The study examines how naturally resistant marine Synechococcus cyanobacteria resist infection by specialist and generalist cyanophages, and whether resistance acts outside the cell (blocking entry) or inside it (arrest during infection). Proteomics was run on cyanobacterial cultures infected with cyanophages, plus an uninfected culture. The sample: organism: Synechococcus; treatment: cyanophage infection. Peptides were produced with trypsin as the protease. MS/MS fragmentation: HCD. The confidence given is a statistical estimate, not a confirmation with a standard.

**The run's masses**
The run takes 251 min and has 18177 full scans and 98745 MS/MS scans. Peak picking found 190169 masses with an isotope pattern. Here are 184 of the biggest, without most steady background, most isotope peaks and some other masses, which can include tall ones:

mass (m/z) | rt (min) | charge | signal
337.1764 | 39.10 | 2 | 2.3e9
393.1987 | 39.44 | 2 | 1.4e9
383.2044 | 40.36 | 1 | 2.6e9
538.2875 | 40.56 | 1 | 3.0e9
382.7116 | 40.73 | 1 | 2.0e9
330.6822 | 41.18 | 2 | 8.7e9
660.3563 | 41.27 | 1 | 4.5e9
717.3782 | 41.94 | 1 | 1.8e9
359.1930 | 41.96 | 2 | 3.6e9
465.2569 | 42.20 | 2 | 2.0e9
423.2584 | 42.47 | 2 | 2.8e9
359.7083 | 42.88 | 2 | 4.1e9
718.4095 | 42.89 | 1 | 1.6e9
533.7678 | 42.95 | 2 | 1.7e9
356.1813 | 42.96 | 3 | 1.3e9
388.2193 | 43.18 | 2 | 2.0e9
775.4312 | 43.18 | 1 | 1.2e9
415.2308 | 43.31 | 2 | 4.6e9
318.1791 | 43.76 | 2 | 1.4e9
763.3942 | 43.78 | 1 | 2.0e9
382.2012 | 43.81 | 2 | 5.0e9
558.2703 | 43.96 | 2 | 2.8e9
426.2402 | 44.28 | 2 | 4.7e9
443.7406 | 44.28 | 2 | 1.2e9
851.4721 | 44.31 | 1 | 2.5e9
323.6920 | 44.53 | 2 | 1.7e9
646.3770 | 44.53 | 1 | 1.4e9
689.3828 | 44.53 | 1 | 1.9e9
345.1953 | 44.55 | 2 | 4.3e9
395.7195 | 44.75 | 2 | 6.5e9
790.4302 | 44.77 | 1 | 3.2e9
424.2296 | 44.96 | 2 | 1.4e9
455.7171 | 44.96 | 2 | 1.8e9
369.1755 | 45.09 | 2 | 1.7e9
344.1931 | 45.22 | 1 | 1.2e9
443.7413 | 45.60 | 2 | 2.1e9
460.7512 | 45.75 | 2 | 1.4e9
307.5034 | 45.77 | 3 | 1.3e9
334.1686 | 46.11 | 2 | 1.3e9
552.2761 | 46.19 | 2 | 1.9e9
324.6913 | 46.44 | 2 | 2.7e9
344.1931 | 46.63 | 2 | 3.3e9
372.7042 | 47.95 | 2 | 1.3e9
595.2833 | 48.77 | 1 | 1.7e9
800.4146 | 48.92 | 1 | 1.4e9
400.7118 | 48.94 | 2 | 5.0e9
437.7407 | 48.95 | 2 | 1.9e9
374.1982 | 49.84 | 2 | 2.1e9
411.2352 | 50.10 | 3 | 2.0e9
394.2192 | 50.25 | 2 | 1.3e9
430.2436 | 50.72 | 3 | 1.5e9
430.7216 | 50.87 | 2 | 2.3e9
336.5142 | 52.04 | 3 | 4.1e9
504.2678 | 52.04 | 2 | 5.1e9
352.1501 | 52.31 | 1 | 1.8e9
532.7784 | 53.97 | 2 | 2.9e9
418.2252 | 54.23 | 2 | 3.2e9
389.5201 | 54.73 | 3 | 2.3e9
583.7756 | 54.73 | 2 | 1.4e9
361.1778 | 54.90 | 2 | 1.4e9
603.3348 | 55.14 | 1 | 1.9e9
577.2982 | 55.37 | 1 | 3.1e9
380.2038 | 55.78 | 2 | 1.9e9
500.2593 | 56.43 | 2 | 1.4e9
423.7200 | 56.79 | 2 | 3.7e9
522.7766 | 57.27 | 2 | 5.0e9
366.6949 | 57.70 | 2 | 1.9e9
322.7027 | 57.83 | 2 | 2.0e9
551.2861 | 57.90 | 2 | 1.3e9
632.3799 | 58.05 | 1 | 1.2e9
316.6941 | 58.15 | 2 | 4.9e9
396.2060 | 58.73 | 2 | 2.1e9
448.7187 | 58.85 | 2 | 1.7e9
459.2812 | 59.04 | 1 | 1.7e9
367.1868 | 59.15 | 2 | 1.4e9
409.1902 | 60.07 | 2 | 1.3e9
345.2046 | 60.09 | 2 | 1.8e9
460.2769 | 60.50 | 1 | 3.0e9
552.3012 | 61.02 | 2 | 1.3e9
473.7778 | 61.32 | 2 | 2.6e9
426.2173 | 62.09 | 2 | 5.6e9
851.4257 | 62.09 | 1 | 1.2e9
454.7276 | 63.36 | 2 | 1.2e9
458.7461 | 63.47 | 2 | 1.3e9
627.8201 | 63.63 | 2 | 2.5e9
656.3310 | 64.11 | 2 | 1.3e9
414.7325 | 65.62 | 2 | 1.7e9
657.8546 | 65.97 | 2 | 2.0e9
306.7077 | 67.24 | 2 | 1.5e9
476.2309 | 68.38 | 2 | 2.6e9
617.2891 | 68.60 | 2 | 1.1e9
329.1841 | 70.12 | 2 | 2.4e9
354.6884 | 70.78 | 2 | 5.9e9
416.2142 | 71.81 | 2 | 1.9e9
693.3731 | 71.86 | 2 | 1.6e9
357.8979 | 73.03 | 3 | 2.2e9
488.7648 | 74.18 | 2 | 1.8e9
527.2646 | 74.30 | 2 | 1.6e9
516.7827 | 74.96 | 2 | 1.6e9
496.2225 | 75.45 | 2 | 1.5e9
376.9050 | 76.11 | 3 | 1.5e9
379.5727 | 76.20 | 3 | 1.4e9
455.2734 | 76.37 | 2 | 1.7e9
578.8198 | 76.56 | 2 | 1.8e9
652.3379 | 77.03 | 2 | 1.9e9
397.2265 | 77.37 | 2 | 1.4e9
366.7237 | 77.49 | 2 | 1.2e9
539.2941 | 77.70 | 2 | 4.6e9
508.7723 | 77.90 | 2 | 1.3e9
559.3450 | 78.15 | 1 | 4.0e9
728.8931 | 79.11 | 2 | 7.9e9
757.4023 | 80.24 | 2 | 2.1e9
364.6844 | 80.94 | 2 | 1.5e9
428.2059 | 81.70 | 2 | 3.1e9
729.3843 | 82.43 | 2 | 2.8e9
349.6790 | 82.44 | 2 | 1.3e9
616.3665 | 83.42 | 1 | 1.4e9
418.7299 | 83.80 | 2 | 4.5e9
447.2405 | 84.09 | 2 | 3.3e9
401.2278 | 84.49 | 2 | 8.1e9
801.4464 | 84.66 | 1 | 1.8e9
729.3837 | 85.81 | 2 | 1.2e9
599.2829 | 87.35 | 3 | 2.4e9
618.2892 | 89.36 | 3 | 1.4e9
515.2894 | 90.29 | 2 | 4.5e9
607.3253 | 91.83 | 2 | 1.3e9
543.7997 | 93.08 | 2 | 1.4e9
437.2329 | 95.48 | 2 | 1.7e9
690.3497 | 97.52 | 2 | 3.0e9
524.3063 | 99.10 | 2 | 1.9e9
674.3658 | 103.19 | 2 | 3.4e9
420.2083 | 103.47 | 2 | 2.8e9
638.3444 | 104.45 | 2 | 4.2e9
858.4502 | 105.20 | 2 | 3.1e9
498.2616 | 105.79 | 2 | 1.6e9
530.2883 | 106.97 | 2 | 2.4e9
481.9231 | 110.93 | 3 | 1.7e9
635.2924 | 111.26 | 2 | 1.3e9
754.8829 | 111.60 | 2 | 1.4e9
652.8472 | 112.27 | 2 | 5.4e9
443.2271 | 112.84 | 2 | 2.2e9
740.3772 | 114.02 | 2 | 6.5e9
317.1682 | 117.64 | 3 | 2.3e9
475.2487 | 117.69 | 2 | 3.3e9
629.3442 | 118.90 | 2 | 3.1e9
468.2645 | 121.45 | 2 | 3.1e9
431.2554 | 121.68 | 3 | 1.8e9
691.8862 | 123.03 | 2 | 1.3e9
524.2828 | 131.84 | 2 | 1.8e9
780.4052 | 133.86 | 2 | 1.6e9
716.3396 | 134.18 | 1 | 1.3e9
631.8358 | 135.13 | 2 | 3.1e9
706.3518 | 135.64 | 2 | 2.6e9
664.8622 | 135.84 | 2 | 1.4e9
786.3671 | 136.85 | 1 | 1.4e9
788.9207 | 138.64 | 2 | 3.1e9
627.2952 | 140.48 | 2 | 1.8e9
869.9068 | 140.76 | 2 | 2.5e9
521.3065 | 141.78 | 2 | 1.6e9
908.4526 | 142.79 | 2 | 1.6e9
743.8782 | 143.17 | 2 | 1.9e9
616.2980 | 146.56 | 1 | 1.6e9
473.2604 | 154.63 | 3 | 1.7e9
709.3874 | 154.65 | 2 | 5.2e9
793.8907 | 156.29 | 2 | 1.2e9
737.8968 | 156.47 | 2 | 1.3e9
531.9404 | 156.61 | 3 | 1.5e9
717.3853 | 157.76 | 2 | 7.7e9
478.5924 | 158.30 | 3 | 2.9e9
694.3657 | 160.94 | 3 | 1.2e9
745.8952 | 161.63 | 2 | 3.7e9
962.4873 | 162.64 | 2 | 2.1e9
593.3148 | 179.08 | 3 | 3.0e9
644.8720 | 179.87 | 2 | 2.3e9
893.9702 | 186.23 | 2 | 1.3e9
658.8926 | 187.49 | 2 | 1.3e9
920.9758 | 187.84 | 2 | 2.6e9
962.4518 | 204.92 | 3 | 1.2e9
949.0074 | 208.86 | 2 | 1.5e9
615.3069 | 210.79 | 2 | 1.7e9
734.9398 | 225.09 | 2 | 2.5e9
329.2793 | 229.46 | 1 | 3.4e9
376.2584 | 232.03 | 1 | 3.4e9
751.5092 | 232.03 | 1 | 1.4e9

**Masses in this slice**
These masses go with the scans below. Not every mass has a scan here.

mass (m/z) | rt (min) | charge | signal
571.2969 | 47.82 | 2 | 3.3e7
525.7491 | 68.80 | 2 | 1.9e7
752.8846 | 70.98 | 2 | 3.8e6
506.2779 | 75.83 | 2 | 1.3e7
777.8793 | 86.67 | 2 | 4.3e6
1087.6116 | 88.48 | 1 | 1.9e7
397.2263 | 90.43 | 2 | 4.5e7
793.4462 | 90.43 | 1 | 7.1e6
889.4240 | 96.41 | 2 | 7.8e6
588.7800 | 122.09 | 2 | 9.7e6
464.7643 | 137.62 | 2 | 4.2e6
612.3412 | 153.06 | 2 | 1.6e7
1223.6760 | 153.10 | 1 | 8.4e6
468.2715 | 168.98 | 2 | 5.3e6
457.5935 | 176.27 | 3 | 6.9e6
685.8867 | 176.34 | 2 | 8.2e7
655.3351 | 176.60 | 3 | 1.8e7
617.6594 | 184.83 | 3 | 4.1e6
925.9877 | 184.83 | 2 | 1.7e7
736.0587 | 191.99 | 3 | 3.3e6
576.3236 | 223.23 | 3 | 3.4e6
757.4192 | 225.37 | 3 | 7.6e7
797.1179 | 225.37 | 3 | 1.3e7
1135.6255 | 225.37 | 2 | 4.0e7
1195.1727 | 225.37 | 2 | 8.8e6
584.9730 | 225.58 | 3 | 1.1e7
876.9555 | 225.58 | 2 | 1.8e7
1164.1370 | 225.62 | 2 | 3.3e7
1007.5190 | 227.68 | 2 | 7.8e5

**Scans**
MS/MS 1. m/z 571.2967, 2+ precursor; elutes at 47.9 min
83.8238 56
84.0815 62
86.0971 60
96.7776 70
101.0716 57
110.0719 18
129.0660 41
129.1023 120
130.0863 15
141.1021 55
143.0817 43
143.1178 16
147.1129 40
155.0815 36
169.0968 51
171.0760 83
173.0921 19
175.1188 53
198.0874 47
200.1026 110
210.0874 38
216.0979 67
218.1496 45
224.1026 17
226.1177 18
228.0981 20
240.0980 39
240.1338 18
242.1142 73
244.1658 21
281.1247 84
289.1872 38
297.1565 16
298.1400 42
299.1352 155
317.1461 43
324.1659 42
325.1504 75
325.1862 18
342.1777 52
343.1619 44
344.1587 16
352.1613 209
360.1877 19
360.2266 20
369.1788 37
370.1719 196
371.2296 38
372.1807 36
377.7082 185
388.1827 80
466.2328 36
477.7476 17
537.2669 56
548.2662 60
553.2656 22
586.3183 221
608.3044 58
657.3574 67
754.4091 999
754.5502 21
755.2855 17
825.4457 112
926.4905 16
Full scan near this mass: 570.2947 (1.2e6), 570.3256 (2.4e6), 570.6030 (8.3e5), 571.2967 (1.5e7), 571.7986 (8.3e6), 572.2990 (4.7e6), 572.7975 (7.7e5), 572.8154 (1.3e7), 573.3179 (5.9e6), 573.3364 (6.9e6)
Interpreted peaks: 147.1129 y1 +K, 218.1496 y2 +A, 289.1872 y3 +A, 360.2266 y4 +A, 586.3183 y6 +PE, 657.3574 y7 +A, 754.4091 y8 +P, 377.7082 y8²⁺, 825.4457 y9 +A, 926.4905 y10 +T, 129.0660 b2 +AG, 216.0979 b3 +S, 317.1461 b4 +T, 388.1827 b5 +A, 129.1023 y1-H2O, 130.0863 y1-NH3, 198.0874 b3-H2O, 299.1352 b4-H2O, 370.1719 b5-H2O, 101.0716 a2, 360.1877 a5, 141.1021 AP-CO internal, 143.0817 AA internal, 155.0815 TA-H2O internal, 169.0968 AP internal, 173.0921 TA internal, 240.1338 APA internal, 298.1400 APE internal, 343.1619 EAAA internal, 369.1788 APEA internal, 466.2328 PAPEA internal, 537.2669 PAPEAA internal, 84.0815 immonium K-NH3
Peptide: AGSTAPAPEAAAK [99%]

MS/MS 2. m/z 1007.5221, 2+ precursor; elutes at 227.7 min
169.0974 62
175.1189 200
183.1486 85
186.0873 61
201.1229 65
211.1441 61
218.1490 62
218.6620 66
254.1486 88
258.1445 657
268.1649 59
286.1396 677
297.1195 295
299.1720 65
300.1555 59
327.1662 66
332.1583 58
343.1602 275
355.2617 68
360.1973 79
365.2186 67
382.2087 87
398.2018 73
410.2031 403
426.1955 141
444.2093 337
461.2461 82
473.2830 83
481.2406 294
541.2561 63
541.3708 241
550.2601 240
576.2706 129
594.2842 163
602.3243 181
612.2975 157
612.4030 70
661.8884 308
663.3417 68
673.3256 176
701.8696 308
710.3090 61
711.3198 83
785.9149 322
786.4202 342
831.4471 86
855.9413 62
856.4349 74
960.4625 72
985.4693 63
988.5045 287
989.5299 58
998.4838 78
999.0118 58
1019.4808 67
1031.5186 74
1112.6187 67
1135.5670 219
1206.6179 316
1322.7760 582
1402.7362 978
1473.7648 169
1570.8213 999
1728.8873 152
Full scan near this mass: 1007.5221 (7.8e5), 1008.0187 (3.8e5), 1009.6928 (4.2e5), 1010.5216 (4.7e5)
Interpreted peaks: 175.1189 y1 +R, 360.1973 y3 +AN, 473.2830 y4 +L, 602.3243 y5 +E, 988.5045 y9, 1135.5670 y10 +F, 1206.6179 y11 +A, 1402.7362 y13 +PV, 701.8696 y13²⁺, 1473.7648 y14 +A, 1570.8213 y15 +P, 785.9149 y15²⁺, 1728.8873 y17 +GT, 286.1396 b2 +[Carbamidomethyl]-DL, 343.1602 b3 +G, 444.2093 b4 +T, 541.2561 b5 +P, 612.2975 b6 +A, 855.9413 y17-H2O²⁺, 856.4349 y17-NH3²⁺, 426.1955 b4-H2O, 594.2842 b6-H2O, 258.1445 a2, 169.0974 PA internal, 186.0873 AN internal, 268.1649 APV internal, 299.1720 LAN internal, 300.1555 EAV internal, 327.1662 GTPA internal, 365.2186 PAPV internal, 786.4202 y15²⁺ isotope
Peptide: [Carbamidomethyl]-DLGTPAPVAFSEAVELANR [30%]; D[Carbamidomethyl]LGTPAPVAFSEAVELANR [5%]

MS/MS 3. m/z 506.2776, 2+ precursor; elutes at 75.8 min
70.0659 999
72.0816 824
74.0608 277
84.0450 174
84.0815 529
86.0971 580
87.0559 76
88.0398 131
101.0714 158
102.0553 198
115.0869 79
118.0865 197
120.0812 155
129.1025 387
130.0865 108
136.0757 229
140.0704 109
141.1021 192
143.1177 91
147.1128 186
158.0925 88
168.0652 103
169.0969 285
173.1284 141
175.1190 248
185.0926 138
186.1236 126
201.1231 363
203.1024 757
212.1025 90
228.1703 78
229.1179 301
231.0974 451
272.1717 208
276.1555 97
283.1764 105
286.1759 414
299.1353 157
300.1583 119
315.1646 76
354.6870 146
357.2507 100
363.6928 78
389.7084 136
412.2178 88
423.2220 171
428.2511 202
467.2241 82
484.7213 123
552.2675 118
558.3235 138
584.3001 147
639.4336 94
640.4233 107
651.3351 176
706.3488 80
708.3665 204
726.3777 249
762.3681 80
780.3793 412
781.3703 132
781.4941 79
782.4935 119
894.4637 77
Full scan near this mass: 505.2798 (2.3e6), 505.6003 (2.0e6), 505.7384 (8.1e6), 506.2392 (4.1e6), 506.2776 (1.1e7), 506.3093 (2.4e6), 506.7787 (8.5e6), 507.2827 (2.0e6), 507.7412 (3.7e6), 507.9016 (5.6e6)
Interpreted peaks: 118.0865 y1 +V, 286.1759 y3 +PA, 584.3001 y6 +PNS, 186.1236 b1 +[Carbamidomethyl]-K, 315.1646 b2 +E, 428.2511 b3 +L, 726.3777 b6 +PNS, 363.6928 b6²⁺, 412.2178 b7²⁺ +P, 894.4637 b8 +A, 708.3665 b6-H2O, 354.6870 b6-H2O²⁺, 299.1353 PNS internal, 467.2241 PNSPA internal, 70.0659 immonium P, 72.0816 immonium V, 84.0450 immonium E-H2O, 84.0815 immonium K-NH3, 86.0971 immonium L/I, 87.0559 immonium N, 102.0553 immonium E
Peptide: [Carbamidomethyl]-KELPNSPAV [55%]; K[Carbamidomethyl]ELPNSPAV [30%]; KE[Carbamidomethyl]LPNSPAV [5%]

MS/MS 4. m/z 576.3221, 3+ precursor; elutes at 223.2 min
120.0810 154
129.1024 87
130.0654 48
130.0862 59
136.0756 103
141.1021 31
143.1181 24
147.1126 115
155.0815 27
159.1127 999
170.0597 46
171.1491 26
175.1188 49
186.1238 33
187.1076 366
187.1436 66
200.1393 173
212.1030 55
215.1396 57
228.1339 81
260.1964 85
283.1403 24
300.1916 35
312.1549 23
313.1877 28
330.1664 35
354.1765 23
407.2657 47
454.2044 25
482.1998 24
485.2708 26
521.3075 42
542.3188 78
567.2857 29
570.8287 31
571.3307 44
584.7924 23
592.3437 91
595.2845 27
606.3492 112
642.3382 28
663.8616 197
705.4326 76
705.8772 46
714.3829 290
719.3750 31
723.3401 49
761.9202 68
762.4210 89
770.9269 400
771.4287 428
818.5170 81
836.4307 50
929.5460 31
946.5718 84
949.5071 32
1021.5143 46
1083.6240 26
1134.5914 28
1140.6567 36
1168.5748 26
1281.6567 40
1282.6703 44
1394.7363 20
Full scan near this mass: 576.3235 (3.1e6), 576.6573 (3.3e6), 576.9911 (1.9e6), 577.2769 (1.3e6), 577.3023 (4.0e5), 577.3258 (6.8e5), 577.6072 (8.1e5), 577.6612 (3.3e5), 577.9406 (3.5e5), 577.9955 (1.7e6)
Interpreted peaks: 147.1126 y1 +K, 260.1964 y2 +L, 407.2657 y3 +F, 521.3075 y4 +N, 592.3437 y5 +A, 705.4326 y6 +L, 818.5170 y7 +L, 946.5718 y8 +Q, 1083.6240 y9 +H, 542.3188 y9²⁺, 1140.6567 y10 +G, 570.8287 y10²⁺, 606.3492 y11²⁺ +A, 663.8616 y12²⁺ +D, 714.3829 y13²⁺ +T, 770.9269 y14²⁺ +L, 187.1076 b2 +SV, 300.1916 b3 +L, 129.1024 y1-H2O, 130.0862 y1-NH3, 929.5460 y8-NH3, 705.8772 y13-NH3²⁺, 761.9202 y14-H2O²⁺, 762.4210 y14-NH3²⁺, 159.1127 a2, 187.1436 LT-CO internal, 215.1396 LT internal, 312.1549 LTD-H2O internal, 330.1664 LTD internal, 120.0810 immonium F, 571.3307 y10²⁺ isotope, 771.4287 y14²⁺ isotope
Peptide: SVLTDAGHQLLANFLK [99%]

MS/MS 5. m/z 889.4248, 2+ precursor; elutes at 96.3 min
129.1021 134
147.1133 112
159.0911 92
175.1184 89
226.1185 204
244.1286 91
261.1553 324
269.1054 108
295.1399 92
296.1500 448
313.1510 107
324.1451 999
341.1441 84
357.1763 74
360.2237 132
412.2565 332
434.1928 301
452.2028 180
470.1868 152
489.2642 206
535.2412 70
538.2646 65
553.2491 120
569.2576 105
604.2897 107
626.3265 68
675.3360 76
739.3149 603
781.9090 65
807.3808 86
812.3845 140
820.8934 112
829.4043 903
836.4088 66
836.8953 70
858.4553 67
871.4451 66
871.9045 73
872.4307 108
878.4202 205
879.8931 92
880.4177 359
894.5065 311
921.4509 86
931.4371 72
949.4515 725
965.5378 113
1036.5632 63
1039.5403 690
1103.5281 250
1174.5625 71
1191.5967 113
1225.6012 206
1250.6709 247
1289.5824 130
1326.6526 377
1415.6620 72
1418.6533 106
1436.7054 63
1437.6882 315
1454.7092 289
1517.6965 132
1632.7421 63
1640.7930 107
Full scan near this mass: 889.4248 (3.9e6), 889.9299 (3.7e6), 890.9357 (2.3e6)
Interpreted peaks: 147.1133 y1 +K, 261.1553 y2 +N, 360.2237 y3 +V, 489.2642 y4 +E, 604.2897 y5 +D, 829.4043 y7 +PQ, 1039.5403 y9 +PL, 1225.6012 y11 +GE, 1326.6526 y12 +T, 1454.7092 y13 +Q, 1640.7930 y14 +W, 820.8934 y14²⁺, 324.1451 b2 +HW, 452.2028 b3 +Q, 553.2491 b4 +T, 739.3149 b6 +GE, 949.4515 b8 +PL, 1174.5625 b10 +PQ, 1289.5824 b11 +D, 1517.6965 b13 +EV, 129.1021 y1-H2O, 244.1286 y2-NH3, 812.3845 y7-NH3, 1436.7054 y13-H2O, 1437.6882 y13-NH3, 434.1928 b3-H2O, 535.2412 b4-H2O, 931.4371 b8-H2O, 296.1500 a2, 921.4509 a8, 880.4177 precursor-H2O²⁺, 226.1185 PQ internal, 341.1441 PQD internal, 470.1868 PQDE internal, 569.2576 PQDEV internal, 159.0911 immonium W
Peptide: HWQTGEPLPQDEVNK [90%]

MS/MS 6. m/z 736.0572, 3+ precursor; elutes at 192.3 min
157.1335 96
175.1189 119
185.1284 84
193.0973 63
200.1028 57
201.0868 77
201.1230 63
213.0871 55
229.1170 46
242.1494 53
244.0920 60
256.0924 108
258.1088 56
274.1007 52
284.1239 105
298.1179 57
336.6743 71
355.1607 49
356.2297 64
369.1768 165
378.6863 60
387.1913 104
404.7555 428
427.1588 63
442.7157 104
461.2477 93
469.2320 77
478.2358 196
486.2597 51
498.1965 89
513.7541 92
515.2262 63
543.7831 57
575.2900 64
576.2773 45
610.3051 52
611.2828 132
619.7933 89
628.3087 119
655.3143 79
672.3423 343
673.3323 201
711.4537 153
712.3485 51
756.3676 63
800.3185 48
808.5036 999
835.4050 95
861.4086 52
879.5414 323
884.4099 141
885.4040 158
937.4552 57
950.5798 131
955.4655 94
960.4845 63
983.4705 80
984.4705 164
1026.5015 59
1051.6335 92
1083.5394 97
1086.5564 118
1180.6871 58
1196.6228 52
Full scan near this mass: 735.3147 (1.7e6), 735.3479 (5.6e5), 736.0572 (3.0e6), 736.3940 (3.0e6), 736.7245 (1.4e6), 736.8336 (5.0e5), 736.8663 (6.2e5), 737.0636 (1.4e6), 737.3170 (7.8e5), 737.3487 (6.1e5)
Interpreted peaks: 175.1189 y1 +R, 711.4537 y6, 356.2297 y6²⁺, 808.5036 y7 +P, 404.7555 y7²⁺, 879.5414 y8 +A, 950.5798 y9 +A, 1051.6335 y10 +T, 515.2262 b4, 628.3087 b5 +I, 756.3676 b6 +Q, 955.4655 b8 +QA, 1026.5015 b9 +A, 298.1179 b2-NH3, 427.1588 b3-NH3, 498.1965 b4-NH3, 610.3051 b5-H2O, 611.2828 b5-NH3, 937.4552 b8-H2O, 157.1335 AI-CO internal, 185.1284 AI internal, 200.1028 QA internal, 201.0868 EA internal, 242.1494 IQ internal
Peptide: QWEAIQQAAETAAPPVLLNR [99%]

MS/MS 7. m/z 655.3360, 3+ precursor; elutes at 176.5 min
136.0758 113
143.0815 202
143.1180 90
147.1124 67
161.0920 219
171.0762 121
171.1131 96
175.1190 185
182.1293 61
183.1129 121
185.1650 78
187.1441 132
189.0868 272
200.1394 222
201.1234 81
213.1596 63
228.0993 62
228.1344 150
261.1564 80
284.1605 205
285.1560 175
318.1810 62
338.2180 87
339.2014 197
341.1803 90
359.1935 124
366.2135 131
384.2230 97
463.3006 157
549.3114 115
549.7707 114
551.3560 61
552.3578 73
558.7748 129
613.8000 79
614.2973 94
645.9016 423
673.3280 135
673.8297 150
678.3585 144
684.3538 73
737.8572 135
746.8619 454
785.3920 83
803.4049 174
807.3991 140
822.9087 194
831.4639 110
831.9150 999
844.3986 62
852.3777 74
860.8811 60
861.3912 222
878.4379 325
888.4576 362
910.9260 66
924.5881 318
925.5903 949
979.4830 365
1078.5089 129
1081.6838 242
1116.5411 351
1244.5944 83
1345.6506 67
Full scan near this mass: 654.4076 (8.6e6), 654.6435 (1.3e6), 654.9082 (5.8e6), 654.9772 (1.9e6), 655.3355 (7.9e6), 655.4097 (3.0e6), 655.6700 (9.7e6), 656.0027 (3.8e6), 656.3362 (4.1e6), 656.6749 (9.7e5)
Interpreted peaks: 175.1190 y1 +R, 549.3114 y4 +FNI, 678.3585 y5 +E, 807.3991 y6 +E, 878.4379 y7 +A, 979.4830 y8 +T, 1116.5411 y9 +H, 558.7748 y9²⁺, 1244.5944 y10 +Q, 1345.6506 y11 +T, 673.3280 y11²⁺, 746.8619 y12²⁺ +F, 803.4049 y13²⁺ +L, 831.9150 y14²⁺ +G, 888.4576 y15²⁺ +I, 189.0868 b2 +ST, 359.1935 b4 +IG, 549.7707 y9-H2O²⁺, 613.8000 y10-H2O²⁺, 614.2973 y10-NH3²⁺, 737.8572 y12-H2O²⁺, 822.9087 y14-H2O²⁺, 171.0762 b2-H2O, 284.1605 b3-H2O, 341.1803 b4-H2O, 161.0920 a2, 143.1180 IG-CO internal, 171.1131 IG internal, 200.1394 NI-CO internal, 228.1344 NI internal, 318.1810 GLF internal, 673.8297 y11²⁺ isotope
Peptide: STIGLFTQHTAEEFNIR [99%]

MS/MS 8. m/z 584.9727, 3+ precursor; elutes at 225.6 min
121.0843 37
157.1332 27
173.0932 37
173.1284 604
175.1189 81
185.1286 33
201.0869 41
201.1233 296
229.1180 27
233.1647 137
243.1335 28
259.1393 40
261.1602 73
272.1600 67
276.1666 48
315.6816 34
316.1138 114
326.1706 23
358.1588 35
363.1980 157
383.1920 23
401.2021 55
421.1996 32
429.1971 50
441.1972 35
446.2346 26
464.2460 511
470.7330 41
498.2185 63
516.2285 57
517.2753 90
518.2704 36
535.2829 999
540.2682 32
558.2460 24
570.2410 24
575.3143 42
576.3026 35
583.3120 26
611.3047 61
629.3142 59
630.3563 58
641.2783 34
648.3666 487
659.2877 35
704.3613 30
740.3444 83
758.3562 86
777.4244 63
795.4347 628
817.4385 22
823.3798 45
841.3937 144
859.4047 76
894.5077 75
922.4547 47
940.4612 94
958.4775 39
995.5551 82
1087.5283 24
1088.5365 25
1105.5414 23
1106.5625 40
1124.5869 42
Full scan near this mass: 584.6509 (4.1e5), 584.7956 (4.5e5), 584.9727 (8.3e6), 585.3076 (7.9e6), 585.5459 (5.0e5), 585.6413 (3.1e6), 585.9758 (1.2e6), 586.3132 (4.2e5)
Interpreted peaks: 175.1189 y1 +R, 276.1666 y2 +T, 363.1980 y3 +S, 464.2460 y4 +T, 535.2829 y5 +A, 648.3666 y6 +L, 795.4347 y7 +F, 894.5077 y8 +V, 995.5551 y9 +T, 1124.5869 y10 +E, 518.2704 y14³⁺, 201.1233 b2 +SL, 272.1600 b3 +A, 401.2021 b4 +E, 516.2285 b5 +D, 629.3142 b6 +L, 758.3562 b7 +E, 859.4047 b8 +T, 958.4775 b9 +V, 1105.5414 b10 +F, 259.1393 y2-NH3, 446.2346 y4-H2O, 517.2753 y5-H2O, 630.3563 y6-H2O, 315.6816 y6-H2O²⁺, 777.4244 y7-H2O, 383.1920 b4-H2O, 498.2185 b5-H2O, 611.3047 b6-H2O, 740.3444 b7-H2O, 841.3937 b8-H2O, 940.4612 b9-H2O, 1087.5283 b10-H2O, 173.1284 a2, 157.1332 LA-CO internal, 173.0932 AT internal, 185.1286 LA internal, 201.0869 AE internal, 229.1180 DL internal, 233.1647 FL-CO internal, 243.1335 LE internal, 261.1602 FL internal, 316.1138 AED internal, 358.1588 EDL internal, 429.1971 LAED internal, 1088.5365 b10-H2O isotope
Peptide: SLAEDLETVFLATSTR [99%]

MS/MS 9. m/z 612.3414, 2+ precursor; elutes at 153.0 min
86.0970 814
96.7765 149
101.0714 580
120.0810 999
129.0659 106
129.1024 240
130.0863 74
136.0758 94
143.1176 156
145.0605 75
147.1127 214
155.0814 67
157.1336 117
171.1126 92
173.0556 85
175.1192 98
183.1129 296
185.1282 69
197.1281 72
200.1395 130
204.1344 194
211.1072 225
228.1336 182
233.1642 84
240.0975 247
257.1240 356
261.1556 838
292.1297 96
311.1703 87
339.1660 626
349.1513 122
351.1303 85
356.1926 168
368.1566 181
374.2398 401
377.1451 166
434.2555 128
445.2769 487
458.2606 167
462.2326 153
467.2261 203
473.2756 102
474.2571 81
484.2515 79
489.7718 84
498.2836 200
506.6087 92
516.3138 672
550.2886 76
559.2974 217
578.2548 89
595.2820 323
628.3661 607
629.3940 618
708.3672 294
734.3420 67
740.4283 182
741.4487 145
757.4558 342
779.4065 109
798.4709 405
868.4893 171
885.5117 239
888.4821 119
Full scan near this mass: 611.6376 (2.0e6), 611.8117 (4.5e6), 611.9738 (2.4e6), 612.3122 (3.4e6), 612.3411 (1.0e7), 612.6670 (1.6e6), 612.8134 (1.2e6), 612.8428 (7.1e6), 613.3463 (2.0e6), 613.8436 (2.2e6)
Interpreted peaks: 147.1127 y1 +K, 204.1344 y2 +G, 261.1556 y3 +G, 374.2398 y4 +L, 445.2769 y5 +A, 516.3138 y6 +A, 629.3940 y7 +L, 757.4558 y8 +Q, 885.5117 y9 +Q, 211.1072 b2 +[Gln->pyro-Glu]-QV, 339.1660 b3 +Q, 467.2261 b4 +Q, 595.2820 b5 +Q, 708.3672 b6 +L, 779.4065 b7 +A, 129.1024 y1-H2O, 130.0863 y1-NH3, 740.4283 y8-NH3, 868.4893 y9-NH3, 578.2548 b5-NH3, 183.1129 a2, 311.1703 a3, 143.1176 LG-CO internal, 157.1336 LA-CO internal, 171.1126 LG internal, 185.1282 LA internal, 200.1395 VQ-CO internal, 228.1336 VQ internal, 257.1240 QQ internal, 356.1926 VQQ internal, 484.2515 VQQQ internal, 86.0970 immonium L/I, 101.0714 immonium Q
Peptide: [Gln->pyro-Glu]-QVQQQLAALGGK [99%]

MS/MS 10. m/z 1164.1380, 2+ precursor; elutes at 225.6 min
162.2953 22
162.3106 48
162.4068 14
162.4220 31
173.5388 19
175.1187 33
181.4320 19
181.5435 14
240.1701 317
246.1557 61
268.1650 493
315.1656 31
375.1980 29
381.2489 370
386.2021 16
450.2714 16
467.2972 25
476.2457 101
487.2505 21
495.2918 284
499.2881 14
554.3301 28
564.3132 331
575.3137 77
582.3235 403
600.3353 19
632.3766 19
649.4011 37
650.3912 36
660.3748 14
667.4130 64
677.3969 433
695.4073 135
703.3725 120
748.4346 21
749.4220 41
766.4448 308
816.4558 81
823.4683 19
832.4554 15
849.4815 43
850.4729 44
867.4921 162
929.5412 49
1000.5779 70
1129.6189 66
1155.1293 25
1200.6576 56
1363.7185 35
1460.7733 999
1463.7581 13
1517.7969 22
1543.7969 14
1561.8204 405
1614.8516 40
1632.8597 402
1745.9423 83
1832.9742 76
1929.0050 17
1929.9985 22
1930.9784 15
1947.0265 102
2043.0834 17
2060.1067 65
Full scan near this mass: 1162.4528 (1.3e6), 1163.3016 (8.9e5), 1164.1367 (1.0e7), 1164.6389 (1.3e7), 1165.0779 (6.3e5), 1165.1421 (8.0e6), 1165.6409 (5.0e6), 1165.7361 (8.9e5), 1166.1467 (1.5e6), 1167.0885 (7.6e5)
Interpreted peaks: 175.1187 y1 +R, 246.1557 y2 +A, 375.1980 y3 +E, 476.2457 y4 +T, 575.3137 y5 +V, 703.3725 y6 +Q, 816.4558 y7 +L, 929.5412 y8 +L, 1000.5779 y9 +A, 1129.6189 y10 +E, 1200.6576 y11 +A, 1363.7185 y12 +Y, 1460.7733 y13 +P, 1561.8204 y14 +T, 1632.8597 y15 +A, 1745.9423 y16 +L, 1832.9742 y17 +S, 1947.0265 y18 +N, 2060.1067 y19 +L, 268.1650 b2 +[Carbamidomethyl]-PL, 381.2489 b3 +L, 495.2918 b4 +N, 582.3235 b5 +S, 695.4073 b6 +L, 766.4448 b7 +A, 867.4921 b8 +T, 1543.7969 y14-H2O, 1614.8516 y15-H2O, 1929.0050 y18-H2O, 1929.9985 y18-NH3, 2043.0834 y19-NH3, 564.3132 b5-H2O, 677.3969 b6-H2O, 748.4346 b7-H2O, 749.4220 b7-NH3, 849.4815 b8-H2O, 850.4729 b8-NH3, 240.1701 a2, 467.2972 a4, 554.3301 a5, 667.4130 a6, 1155.1293 precursor-H2O²⁺, 315.1656 LNS internal, 386.2021 NSLA internal
Peptide: [Carbamidomethyl]-PLLNSLATPYAEALLQVTEAR [75%]

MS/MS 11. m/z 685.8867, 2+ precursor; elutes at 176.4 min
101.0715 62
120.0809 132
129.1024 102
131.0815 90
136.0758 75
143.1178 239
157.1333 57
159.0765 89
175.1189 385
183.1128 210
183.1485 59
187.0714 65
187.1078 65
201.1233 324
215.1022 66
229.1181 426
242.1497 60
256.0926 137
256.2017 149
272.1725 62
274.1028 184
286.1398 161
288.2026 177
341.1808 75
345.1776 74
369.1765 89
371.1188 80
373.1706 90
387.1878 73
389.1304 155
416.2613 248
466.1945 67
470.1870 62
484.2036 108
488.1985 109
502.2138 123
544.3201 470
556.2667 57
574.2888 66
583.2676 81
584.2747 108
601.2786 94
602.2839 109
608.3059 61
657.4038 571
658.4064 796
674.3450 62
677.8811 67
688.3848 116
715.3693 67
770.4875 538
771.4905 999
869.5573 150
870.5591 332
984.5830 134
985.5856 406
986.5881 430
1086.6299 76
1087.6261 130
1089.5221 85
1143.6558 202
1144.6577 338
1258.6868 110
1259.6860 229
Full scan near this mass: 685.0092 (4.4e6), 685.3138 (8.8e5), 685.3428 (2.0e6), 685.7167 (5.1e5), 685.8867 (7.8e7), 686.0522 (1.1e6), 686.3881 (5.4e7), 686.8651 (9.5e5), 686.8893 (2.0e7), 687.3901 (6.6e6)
Interpreted peaks: 175.1189 y1 +R, 288.2026 y2 +L, 416.2613 y3 +Q, 544.3201 y4 +Q, 657.4038 y5 +L, 770.4875 y6 +L, 869.5573 y7 +V, 984.5830 y8 +D, 229.1181 b2 +LD, 286.1398 b3 +G, 387.1878 b4 +T, 502.2138 b5 +D, 601.2786 b6 +V, 369.1765 b4-H2O, 484.2036 b5-H2O, 583.2676 b6-H2O, 201.1233 a2, 256.0926 DGT-H2O internal, 274.1028 DGT internal, 373.1706 GTDV internal, 389.1304 DGTD internal, 101.0715 immonium Q
Peptide: LDGTDVLLQQLR [99%]

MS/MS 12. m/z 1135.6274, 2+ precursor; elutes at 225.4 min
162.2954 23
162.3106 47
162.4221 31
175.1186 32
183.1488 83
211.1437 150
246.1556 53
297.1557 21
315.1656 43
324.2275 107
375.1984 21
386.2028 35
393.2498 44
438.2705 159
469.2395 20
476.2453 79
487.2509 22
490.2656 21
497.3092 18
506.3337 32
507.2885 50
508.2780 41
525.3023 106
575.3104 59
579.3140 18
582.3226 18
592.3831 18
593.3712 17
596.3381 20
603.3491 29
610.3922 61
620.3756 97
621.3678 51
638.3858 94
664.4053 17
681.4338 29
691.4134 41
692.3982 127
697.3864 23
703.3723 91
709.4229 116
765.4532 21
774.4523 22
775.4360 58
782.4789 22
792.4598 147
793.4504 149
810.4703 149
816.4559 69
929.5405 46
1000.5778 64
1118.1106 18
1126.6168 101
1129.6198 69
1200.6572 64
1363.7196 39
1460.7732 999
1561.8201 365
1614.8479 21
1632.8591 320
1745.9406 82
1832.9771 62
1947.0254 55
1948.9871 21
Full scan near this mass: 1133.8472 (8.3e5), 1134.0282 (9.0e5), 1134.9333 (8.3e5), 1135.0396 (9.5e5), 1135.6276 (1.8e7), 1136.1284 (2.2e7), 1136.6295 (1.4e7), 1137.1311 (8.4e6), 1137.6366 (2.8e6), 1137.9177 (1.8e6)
Interpreted peaks: 175.1186 y1 +R, 246.1556 y2 +A, 375.1984 y3 +E, 476.2453 y4 +T, 575.3104 y5 +V, 703.3723 y6 +Q, 816.4559 y7 +L, 929.5405 y8 +L, 1000.5778 y9 +A, 1129.6198 y10 +E, 1200.6572 y11 +A, 1363.7196 y12 +Y, 1460.7732 y13 +P, 1561.8201 y14 +T, 1632.8591 y15 +A, 1745.9406 y16 +L, 1832.9771 y17 +S, 1947.0254 y18 +N, 211.1437 b2 +PL, 324.2275 b3 +L, 438.2705 b4 +N, 525.3023 b5 +S, 638.3858 b6 +L, 709.4229 b7 +A, 810.4703 b8 +T, 1614.8479 y15-H2O, 507.2885 b5-H2O, 508.2780 b5-NH3, 620.3756 b6-H2O, 691.4134 b7-H2O, 692.3982 b7-NH3, 792.4598 b8-H2O, 793.4504 b8-NH3, 183.1488 a2, 497.3092 a5, 610.3922 a6, 782.4789 a8, 1126.6168 precursor-H2O²⁺, 297.1557 LNS-H2O internal, 315.1656 LNS internal, 386.2028 NSLA internal
Peptide: PLLNSLATPYAEALLQVTEAR [99%]

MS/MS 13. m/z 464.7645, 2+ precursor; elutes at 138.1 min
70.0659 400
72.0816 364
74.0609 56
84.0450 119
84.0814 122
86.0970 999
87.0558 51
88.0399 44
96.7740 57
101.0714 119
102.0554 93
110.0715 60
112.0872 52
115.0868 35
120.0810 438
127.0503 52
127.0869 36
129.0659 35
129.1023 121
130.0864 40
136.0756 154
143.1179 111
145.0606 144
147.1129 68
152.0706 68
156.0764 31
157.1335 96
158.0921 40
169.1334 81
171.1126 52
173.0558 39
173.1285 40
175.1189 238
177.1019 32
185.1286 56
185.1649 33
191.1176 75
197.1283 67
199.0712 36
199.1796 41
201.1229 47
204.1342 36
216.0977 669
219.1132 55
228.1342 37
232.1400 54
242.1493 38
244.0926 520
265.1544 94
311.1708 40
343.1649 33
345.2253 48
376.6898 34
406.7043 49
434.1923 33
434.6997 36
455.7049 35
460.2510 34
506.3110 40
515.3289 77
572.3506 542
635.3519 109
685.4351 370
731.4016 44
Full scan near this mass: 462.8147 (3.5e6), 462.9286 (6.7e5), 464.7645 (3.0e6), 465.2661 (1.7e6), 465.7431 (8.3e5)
Interpreted peaks: 175.1189 y1 +R, 232.1400 y2 +G, 345.2253 y3 +I, 515.3289 y5 +GL, 572.3506 y6 +G, 685.4351 y7 +I, 173.0558 b1 +[Carbamidomethyl]-D, 244.0926 b2 +A, 158.0921 y1-NH3, 145.0606 a1, 216.0977 a2, 143.1179 IG-CO internal, 157.1335 AI-CO internal, 171.1126 IG internal, 185.1286 AI internal, 228.1342 IGG internal, 242.1493 AIG internal, 86.0970 immonium L/I, 88.0399 immonium D, 112.0872 immonium R-NH3
Peptide: [Carbamidomethyl]-DAIGGLIGR [65%]; D[Carbamidomethyl]AIGGLIGR [20%]

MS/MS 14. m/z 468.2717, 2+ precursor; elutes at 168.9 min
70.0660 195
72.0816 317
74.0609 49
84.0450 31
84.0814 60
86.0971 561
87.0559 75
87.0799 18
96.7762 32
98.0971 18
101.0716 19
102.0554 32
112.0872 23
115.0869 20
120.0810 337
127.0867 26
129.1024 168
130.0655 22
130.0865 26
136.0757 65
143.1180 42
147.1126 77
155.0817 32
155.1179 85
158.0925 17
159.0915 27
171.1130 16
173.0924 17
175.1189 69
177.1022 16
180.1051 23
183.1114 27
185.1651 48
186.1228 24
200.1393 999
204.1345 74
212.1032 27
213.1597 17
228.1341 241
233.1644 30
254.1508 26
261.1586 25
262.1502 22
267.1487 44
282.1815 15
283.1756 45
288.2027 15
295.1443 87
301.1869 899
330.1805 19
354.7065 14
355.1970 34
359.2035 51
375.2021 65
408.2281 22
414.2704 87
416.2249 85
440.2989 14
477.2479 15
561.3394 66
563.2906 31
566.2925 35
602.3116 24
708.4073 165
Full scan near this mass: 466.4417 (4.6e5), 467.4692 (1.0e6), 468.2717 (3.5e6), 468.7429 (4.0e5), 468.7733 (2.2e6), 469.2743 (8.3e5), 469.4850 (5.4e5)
Interpreted peaks: 147.1126 y1 +K, 204.1345 y2 +G, 301.1869 y3 +P, 414.2704 y4 +I, 561.3394 y5 +F, 708.4073 y6 +F, 354.7065 y6²⁺, 228.1341 b2 +[Carbamidomethyl]-GL, 375.2021 b3 +F, 129.1024 y1-H2O, 130.0865 y1-NH3, 186.1228 y2-H2O, 283.1756 y3-H2O, 87.0559 a1, 200.1393 a2, 127.0867 PG-CO internal, 155.0817 PG internal, 233.1644 LF-CO internal, 261.1586 LF internal, 267.1487 FF-CO internal, 295.1443 FF internal, 408.2281 LFF internal, 70.0660 immonium P, 84.0814 immonium K-NH3, 86.0971 immonium L/I, 120.0810 immonium F
Peptide: [Carbamidomethyl]-GLFFIPGK [70%]

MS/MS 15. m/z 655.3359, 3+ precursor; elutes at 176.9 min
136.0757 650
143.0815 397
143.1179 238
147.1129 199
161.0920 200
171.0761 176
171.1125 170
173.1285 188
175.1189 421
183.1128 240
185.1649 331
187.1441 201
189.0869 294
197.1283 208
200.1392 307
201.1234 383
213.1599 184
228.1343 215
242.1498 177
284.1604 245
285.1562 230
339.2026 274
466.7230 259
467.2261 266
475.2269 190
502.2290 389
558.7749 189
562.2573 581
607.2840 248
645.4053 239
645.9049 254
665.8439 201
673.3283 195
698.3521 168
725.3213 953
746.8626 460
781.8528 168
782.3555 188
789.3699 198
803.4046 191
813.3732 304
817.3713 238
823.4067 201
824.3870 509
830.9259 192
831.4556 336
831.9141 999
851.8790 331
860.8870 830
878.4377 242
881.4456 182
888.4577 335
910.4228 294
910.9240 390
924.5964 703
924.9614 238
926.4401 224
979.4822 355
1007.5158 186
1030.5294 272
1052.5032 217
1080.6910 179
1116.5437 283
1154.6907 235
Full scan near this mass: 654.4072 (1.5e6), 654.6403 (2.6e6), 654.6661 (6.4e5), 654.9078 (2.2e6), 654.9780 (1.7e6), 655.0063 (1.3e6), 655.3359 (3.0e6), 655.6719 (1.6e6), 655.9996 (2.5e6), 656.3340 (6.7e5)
The same precursor as scan 7 and at about the same time. Recurring here: scan 7's y8, y9, y9²⁺, y11²⁺, y12²⁺, y13²⁺, y14²⁺ and y15²⁺.
Interpreted peaks: 175.1189 y1 +R, 878.4377 y7, 979.4822 y8 +T, 1116.5437 y9 +H, 558.7749 y9²⁺, 673.3283 y11²⁺ +TQ, 746.8626 y12²⁺ +F, 803.4046 y13²⁺ +L, 831.9141 y14²⁺ +G, 888.4577 y15²⁺ +I, 189.0869 b2 +ST, 823.4067 y14-NH3²⁺, 171.0761 b2-H2O, 284.1604 b3-H2O, 161.0920 a2
Peptide: STIGLFTQHTAEEFNIR [99%]

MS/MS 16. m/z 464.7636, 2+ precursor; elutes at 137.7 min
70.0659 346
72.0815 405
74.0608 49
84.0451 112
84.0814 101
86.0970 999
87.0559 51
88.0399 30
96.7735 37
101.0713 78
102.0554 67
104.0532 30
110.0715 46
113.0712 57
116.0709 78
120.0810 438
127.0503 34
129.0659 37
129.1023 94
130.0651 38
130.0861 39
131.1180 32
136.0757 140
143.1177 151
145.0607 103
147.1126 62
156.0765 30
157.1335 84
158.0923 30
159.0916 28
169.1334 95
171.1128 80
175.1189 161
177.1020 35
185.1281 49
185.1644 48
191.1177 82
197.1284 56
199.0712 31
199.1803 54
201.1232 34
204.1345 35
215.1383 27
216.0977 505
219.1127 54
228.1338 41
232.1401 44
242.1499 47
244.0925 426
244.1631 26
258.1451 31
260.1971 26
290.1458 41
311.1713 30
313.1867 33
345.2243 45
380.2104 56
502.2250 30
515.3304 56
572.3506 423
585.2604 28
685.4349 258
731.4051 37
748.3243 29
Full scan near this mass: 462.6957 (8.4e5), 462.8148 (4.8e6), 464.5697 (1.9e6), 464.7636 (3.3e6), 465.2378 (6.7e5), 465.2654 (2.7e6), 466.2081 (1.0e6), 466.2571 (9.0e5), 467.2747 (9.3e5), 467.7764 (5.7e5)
Interpreted peaks: 175.1189 y1 +R, 232.1401 y2 +G, 345.2243 y3 +I, 515.3304 y5 +GL, 572.3506 y6 +G, 685.4349 y7 +I, 244.0925 b2 +[Carbamidomethyl]-DA, 158.0923 y1-NH3, 145.0607 a1, 216.0977 a2, 143.1177 IG-CO internal, 157.1335 AI-CO internal, 171.1128 IG internal, 185.1281 AI internal, 228.1338 IGG internal, 242.1499 AIG internal, 86.0970 immonium L/I, 88.0399 immonium D
Peptide: [Carbamidomethyl]-DAIGGLIGR [50%]; D[Carbamidomethyl]AIGGLIGR [20%]

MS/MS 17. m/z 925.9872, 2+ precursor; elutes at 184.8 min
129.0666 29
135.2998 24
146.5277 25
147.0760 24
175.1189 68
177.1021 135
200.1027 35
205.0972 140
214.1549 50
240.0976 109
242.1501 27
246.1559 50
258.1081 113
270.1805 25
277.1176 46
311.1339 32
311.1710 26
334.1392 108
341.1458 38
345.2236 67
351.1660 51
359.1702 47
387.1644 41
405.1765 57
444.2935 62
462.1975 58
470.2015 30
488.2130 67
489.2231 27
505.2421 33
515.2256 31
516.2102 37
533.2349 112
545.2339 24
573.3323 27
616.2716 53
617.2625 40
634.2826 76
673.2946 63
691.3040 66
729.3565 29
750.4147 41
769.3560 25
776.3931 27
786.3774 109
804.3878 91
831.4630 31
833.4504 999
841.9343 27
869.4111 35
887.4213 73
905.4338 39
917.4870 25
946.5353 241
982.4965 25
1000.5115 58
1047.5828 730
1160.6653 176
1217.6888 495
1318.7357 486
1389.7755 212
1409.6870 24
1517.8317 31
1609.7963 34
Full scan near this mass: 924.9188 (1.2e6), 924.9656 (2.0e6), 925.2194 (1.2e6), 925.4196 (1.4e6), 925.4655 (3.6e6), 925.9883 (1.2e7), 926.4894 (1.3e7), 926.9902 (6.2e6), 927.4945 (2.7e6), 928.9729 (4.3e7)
Interpreted peaks: 175.1189 y1 +R, 246.1559 y2 +A, 345.2236 y3 +V, 444.2935 y4 +V, 573.3323 y5 +E, 833.4504 y7 +PY, 946.5353 y8 +I, 1047.5828 y9 +T, 1160.6653 y10 +I, 1217.6888 y11 +G, 1318.7357 y12 +T, 1389.7755 y13 +A, 1517.8317 y14 +Q, 205.0972 b2 +GF, 334.1392 b3 +E, 462.1975 b4 +Q, 533.2349 b5 +A, 634.2826 b6 +T, 691.3040 b7 +G, 804.3878 b8 +I, 905.4338 b9 +T, 750.4147 y14-H2O²⁺, 515.2256 b5-H2O, 516.2102 b5-NH3, 616.2716 b6-H2O, 673.2946 b7-H2O, 786.3774 b8-H2O, 887.4213 b9-H2O, 1000.5115 b10-H2O, 177.1021 a2, 505.2421 a5, 776.3931 a8, 200.1027 QA internal, 240.0976 EQ-H2O internal, 258.1081 EQ internal, 270.1805 VVA internal, 277.1176 FE internal, 387.1644 FEQ-H2O internal, 405.1765 FEQ internal
Peptide: GFEQATGITIPYEVVAR [99%]

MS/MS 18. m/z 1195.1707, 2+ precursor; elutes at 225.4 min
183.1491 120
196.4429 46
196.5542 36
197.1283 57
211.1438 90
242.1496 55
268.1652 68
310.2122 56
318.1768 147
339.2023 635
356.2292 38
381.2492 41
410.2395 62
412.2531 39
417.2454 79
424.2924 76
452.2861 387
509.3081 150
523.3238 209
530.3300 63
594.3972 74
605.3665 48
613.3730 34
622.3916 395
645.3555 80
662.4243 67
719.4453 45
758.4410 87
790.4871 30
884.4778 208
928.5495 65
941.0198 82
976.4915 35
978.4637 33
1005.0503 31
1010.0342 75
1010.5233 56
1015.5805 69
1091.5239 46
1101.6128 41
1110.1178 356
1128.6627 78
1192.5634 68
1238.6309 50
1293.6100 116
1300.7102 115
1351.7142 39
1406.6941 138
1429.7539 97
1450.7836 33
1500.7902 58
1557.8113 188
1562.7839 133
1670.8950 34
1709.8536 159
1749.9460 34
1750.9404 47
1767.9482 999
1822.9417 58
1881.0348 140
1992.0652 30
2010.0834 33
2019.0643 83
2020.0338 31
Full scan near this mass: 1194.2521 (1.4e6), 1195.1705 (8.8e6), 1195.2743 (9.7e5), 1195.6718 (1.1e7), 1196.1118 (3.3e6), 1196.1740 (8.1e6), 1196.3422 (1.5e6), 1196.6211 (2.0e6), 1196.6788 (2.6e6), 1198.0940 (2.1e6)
Interpreted peaks: 318.1768 y3 +GNK, 417.2454 y4 +V, 530.3300 y5 +L, 645.3555 y6 +D, 758.4410 y7 +I, 928.5495 y9 +GI, 1015.5805 y10 +S, 1128.6627 y11 +L, 1300.7102 y13 +GD, 1429.7539 y14 +E, 1500.7902 y15 +A, 1557.8113 y16 +G, 1670.8950 y17 +I, 1767.9482 y18 +P, 884.4778 y18²⁺, 1881.0348 y19 +L, 941.0198 y19²⁺, 1005.0503 y20²⁺ +Q, 1110.1178 y22²⁺ +PI, 268.1652 b3 +AVP, 381.2492 b4 +I, 509.3081 b5 +Q, 622.3916 b6 +L, 719.4453 b7 +P, 1749.9460 y18-H2O, 1992.0652 y20-NH3, 1101.6128 y22-NH3²⁺, 605.3665 b6-NH3, 594.3972 a6, 183.1491 PI-CO internal, 197.1283 VP internal, 211.1438 PI internal, 242.1496 IQ internal, 310.2122 VPI internal, 339.2023 PIQ internal, 452.2861 PIQL internal, 662.4243 PIQLPI internal, 1750.9404 y18-H2O isotope
Peptide: AVPIQLPIGAEGDLSGIIDLVGNK [99%]

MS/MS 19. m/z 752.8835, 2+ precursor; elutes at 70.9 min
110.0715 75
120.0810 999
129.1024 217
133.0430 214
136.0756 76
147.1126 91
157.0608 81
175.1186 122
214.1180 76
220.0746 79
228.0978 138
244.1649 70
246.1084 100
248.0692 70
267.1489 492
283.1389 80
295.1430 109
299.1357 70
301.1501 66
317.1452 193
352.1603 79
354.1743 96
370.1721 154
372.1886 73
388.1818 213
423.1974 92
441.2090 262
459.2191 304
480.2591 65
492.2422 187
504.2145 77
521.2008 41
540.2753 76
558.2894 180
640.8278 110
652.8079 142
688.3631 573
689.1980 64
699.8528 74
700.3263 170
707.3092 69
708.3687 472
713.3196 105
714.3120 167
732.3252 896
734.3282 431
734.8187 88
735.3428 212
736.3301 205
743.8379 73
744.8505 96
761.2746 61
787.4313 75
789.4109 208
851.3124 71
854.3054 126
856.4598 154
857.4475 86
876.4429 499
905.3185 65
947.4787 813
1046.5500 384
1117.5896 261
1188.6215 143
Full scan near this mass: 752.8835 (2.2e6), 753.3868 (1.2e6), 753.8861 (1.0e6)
Interpreted peaks: 147.1126 y1 +K, 492.2422 y5, 688.3631 y7 +PV, 789.4109 y8 +T, 876.4429 y9 +S, 947.4787 y10 +A, 1046.5500 y11 +V, 1117.5896 y12 +A, 1188.6215 y13 +A, 246.1084 b3 +SSA, 317.1452 b4 +A, 388.1818 b5 +A, 459.2191 b6 +A, 558.2894 b7 +V, 129.1024 y1-H2O, 301.1501 y3-NH3, 157.0608 b2-H2O, 228.0978 b3-H2O, 299.1357 b4-H2O, 370.1721 b5-H2O, 441.2090 b6-H2O, 540.2753 b7-H2O, 214.1180 AAA internal
Peptide: SSAAAAVASTPVSSNGK [99%]

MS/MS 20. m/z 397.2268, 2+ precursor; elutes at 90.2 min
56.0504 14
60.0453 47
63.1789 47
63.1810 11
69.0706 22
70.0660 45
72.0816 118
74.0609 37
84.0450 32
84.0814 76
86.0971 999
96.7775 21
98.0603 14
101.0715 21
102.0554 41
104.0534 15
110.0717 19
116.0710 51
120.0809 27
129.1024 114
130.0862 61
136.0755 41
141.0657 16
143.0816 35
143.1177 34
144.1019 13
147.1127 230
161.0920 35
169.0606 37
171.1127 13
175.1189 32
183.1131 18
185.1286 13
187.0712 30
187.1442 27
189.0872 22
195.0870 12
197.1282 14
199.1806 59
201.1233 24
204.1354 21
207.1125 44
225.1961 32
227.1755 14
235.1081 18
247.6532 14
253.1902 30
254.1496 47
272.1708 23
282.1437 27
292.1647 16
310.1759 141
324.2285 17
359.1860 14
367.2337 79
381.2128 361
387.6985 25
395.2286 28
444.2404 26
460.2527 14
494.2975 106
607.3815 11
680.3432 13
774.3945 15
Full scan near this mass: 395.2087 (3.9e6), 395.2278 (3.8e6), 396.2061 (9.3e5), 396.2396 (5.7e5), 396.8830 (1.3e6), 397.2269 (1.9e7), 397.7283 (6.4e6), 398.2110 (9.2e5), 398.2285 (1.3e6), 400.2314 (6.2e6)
Interpreted peaks: 147.1127 y1 +K, 310.1759 y2 +Y, 381.2128 y3 +A, 494.2975 y4 +I, 247.6532 y4²⁺, 607.3815 y5 +L, 187.0712 b2 +EG, 129.1024 y1-H2O, 130.0862 y1-NH3, 292.1647 y2-H2O, 169.0606 b2-H2O, 282.1437 b3-H2O, 395.2286 b4-H2O, 102.0554 a1, 143.1177 GL-CO internal, 171.1127 GL internal, 185.1286 IA internal, 199.1806 LI-CO internal, 207.1125 AY-CO internal, 227.1755 LI internal, 235.1081 AY internal, 84.0450 immonium E-H2O, 84.0814 immonium K-NH3, 86.0971 immonium L/I, 136.0755 immonium Y
Peptide: EGLIAYK [99%]

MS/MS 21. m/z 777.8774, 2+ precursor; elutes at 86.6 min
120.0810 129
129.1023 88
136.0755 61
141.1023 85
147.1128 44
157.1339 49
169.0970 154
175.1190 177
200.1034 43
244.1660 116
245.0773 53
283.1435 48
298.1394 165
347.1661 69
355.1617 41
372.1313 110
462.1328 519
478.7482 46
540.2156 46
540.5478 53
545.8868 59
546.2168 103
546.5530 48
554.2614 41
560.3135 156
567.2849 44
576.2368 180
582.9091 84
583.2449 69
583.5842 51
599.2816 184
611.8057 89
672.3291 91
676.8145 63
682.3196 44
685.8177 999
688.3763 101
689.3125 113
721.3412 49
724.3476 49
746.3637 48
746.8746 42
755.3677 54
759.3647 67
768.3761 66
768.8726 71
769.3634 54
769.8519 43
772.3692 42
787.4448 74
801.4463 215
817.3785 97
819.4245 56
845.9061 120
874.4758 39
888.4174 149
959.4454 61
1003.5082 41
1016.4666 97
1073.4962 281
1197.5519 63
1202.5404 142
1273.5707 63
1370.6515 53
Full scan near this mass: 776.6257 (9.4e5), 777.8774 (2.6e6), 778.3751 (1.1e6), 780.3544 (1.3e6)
Interpreted peaks: 175.1190 y1 +R, 347.1661 y3 +GD, 576.2368 y6 +GGD, 689.3125 y7 +L, 817.3785 y8 +Q, 888.4174 y9 +A, 959.4454 y10 +A, 1016.4666 y11 +G, 1073.4962 y12 +G, 1202.5404 y13 +E, 1273.5707 y14 +A, 685.8177 y15²⁺ +P, 721.3412 y16²⁺ +A, 676.8145 y15-H2O²⁺, 157.1339 a2, 768.8726 precursor-H2O²⁺, 769.3634 precursor-NH3²⁺, 141.1023 AP-CO internal, 169.0970 AP internal, 200.1034 AQ internal, 298.1394 PAE internal, 355.1617 PAEG internal
Peptide: LAPAEGGAAQLGGDGDR [99%]

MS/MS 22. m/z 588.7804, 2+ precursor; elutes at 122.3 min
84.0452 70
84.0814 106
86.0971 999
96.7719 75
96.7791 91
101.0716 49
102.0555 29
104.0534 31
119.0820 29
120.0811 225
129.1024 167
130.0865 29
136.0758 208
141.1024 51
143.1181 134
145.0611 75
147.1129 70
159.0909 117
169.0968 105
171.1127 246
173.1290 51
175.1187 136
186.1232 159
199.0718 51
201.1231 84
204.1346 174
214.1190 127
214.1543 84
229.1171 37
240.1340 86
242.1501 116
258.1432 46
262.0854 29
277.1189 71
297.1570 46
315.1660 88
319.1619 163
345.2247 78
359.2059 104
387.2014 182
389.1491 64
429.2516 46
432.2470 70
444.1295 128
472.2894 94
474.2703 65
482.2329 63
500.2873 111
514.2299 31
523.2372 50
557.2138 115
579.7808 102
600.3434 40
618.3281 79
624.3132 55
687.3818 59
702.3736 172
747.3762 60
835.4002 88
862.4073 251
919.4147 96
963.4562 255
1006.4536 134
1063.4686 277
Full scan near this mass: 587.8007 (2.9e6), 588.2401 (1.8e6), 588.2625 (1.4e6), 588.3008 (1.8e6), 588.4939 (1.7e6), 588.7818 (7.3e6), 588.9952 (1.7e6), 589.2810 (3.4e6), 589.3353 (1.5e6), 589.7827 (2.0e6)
Interpreted peaks: 147.1129 y1 +K, 204.1346 y2 +G, 319.1619 y3 +D, 432.2470 y4 +L, 618.3281 y5 +W, 747.3762 y6 +E, 862.4073 y7 +D, 919.4147 y8 +G, 1006.4536 y9 +S, 1063.4686 y10 +G, 171.1127 b2 +LG, 258.1432 b3 +S, 315.1660 b4 +G, 129.1024 y1-H2O, 130.0865 y1-NH3, 186.1232 y2-H2O, 523.2372 y10-H2O²⁺, 240.1340 b3-H2O, 297.1570 b4-H2O, 143.1181 a2, 579.7808 precursor-H2O²⁺, 145.0611 GS internal, 201.1231 LD-CO internal, 229.1171 LD internal, 84.0452 immonium E-H2O, 84.0814 immonium K-NH3, 86.0971 immonium L/I, 102.0555 immonium E, 159.0909 immonium W
Peptide: LGSGDEWLDGK [99%]

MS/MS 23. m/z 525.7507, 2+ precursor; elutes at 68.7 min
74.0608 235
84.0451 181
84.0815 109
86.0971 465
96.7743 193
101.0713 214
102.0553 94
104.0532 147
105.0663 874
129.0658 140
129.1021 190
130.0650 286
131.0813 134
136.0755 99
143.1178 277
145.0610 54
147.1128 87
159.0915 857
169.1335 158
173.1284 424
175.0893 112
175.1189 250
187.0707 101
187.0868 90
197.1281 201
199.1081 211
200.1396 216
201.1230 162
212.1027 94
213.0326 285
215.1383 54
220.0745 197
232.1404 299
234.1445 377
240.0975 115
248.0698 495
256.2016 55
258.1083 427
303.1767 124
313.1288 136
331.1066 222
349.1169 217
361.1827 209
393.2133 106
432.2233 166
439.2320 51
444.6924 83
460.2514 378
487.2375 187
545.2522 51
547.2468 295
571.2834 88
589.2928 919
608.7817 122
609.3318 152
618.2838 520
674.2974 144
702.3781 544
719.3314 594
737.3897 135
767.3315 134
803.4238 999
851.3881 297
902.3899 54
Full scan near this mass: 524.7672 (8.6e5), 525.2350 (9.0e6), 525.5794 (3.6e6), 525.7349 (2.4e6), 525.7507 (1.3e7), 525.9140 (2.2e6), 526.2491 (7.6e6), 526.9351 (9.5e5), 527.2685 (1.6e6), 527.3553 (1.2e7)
Interpreted peaks: 175.1189 y1 +R, 232.1404 y2 +G, 361.1827 y3 +E, 460.2514 y4 +V, 589.2928 y5 +E, 702.3781 y6 +I, 803.4238 y7 +T, 248.0698 b2 +SC[Carbamidomethyl], 349.1169 b3 +T, 571.2834 y5-H2O, 393.2133 y7-H2O²⁺, 331.1066 b3-H2O, 220.0745 a2, 74.0608 immonium T, 84.0451 immonium E-H2O, 86.0971 immonium L/I, 102.0553 immonium E
Peptide: SC[Carbamidomethyl]TIEVEGR [99%]

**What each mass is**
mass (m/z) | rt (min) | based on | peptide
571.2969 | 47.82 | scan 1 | AGSTAPAPEAAAK
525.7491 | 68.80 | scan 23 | SC[Carbamidomethyl]TIEVEGR
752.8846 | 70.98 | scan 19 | SSAAAAVASTPVSSNGK
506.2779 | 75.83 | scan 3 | [Carbamidomethyl]-KELPNSPAV (site uncertain)
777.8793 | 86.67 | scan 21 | LAPAEGGAAQLGGDGDR
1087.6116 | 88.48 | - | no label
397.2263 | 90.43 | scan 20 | EGLIAYK
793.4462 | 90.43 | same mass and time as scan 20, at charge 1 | EGLIAYK
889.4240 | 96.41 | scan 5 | HWQTGEPLPQDEVNK
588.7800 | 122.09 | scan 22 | LGSGDEWLDGK
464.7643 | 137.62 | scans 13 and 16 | [Carbamidomethyl]-DAIGGLIGR (site uncertain)
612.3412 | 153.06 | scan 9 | [Gln->pyro-Glu]-QVQQQLAALGGK
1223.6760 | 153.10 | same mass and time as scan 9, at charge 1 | [Gln->pyro-Glu]-QVQQQLAALGGK
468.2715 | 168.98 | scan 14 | [Carbamidomethyl]-GLFFIPGK (uncertain)
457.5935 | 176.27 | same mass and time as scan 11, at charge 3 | LDGTDVLLQQLR
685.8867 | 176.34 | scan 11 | LDGTDVLLQQLR
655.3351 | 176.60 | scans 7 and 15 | STIGLFTQHTAEEFNIR
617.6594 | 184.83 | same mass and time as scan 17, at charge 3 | GFEQATGITIPYEVVAR
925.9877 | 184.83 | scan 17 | GFEQATGITIPYEVVAR
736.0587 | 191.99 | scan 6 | QWEAIQQAAETAAPPVLLNR
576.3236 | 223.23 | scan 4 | SVLTDAGHQLLANFLK
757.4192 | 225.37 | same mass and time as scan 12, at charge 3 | PLLNSLATPYAEALLQVTEAR
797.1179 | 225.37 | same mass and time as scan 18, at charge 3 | AVPIQLPIGAEGDLSGIIDLVGNK
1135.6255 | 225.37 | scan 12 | PLLNSLATPYAEALLQVTEAR
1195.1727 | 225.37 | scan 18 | AVPIQLPIGAEGDLSGIIDLVGNK
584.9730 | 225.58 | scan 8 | SLAEDLETVFLATSTR
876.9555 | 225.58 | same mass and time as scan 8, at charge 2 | SLAEDLETVFLATSTR
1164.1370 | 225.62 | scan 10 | [Carbamidomethyl]-PLLNSLATPYAEALLQVTEAR (uncertain)
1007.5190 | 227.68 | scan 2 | [Carbamidomethyl]-DLGTPAPVAFSEAVELANR (only a guess)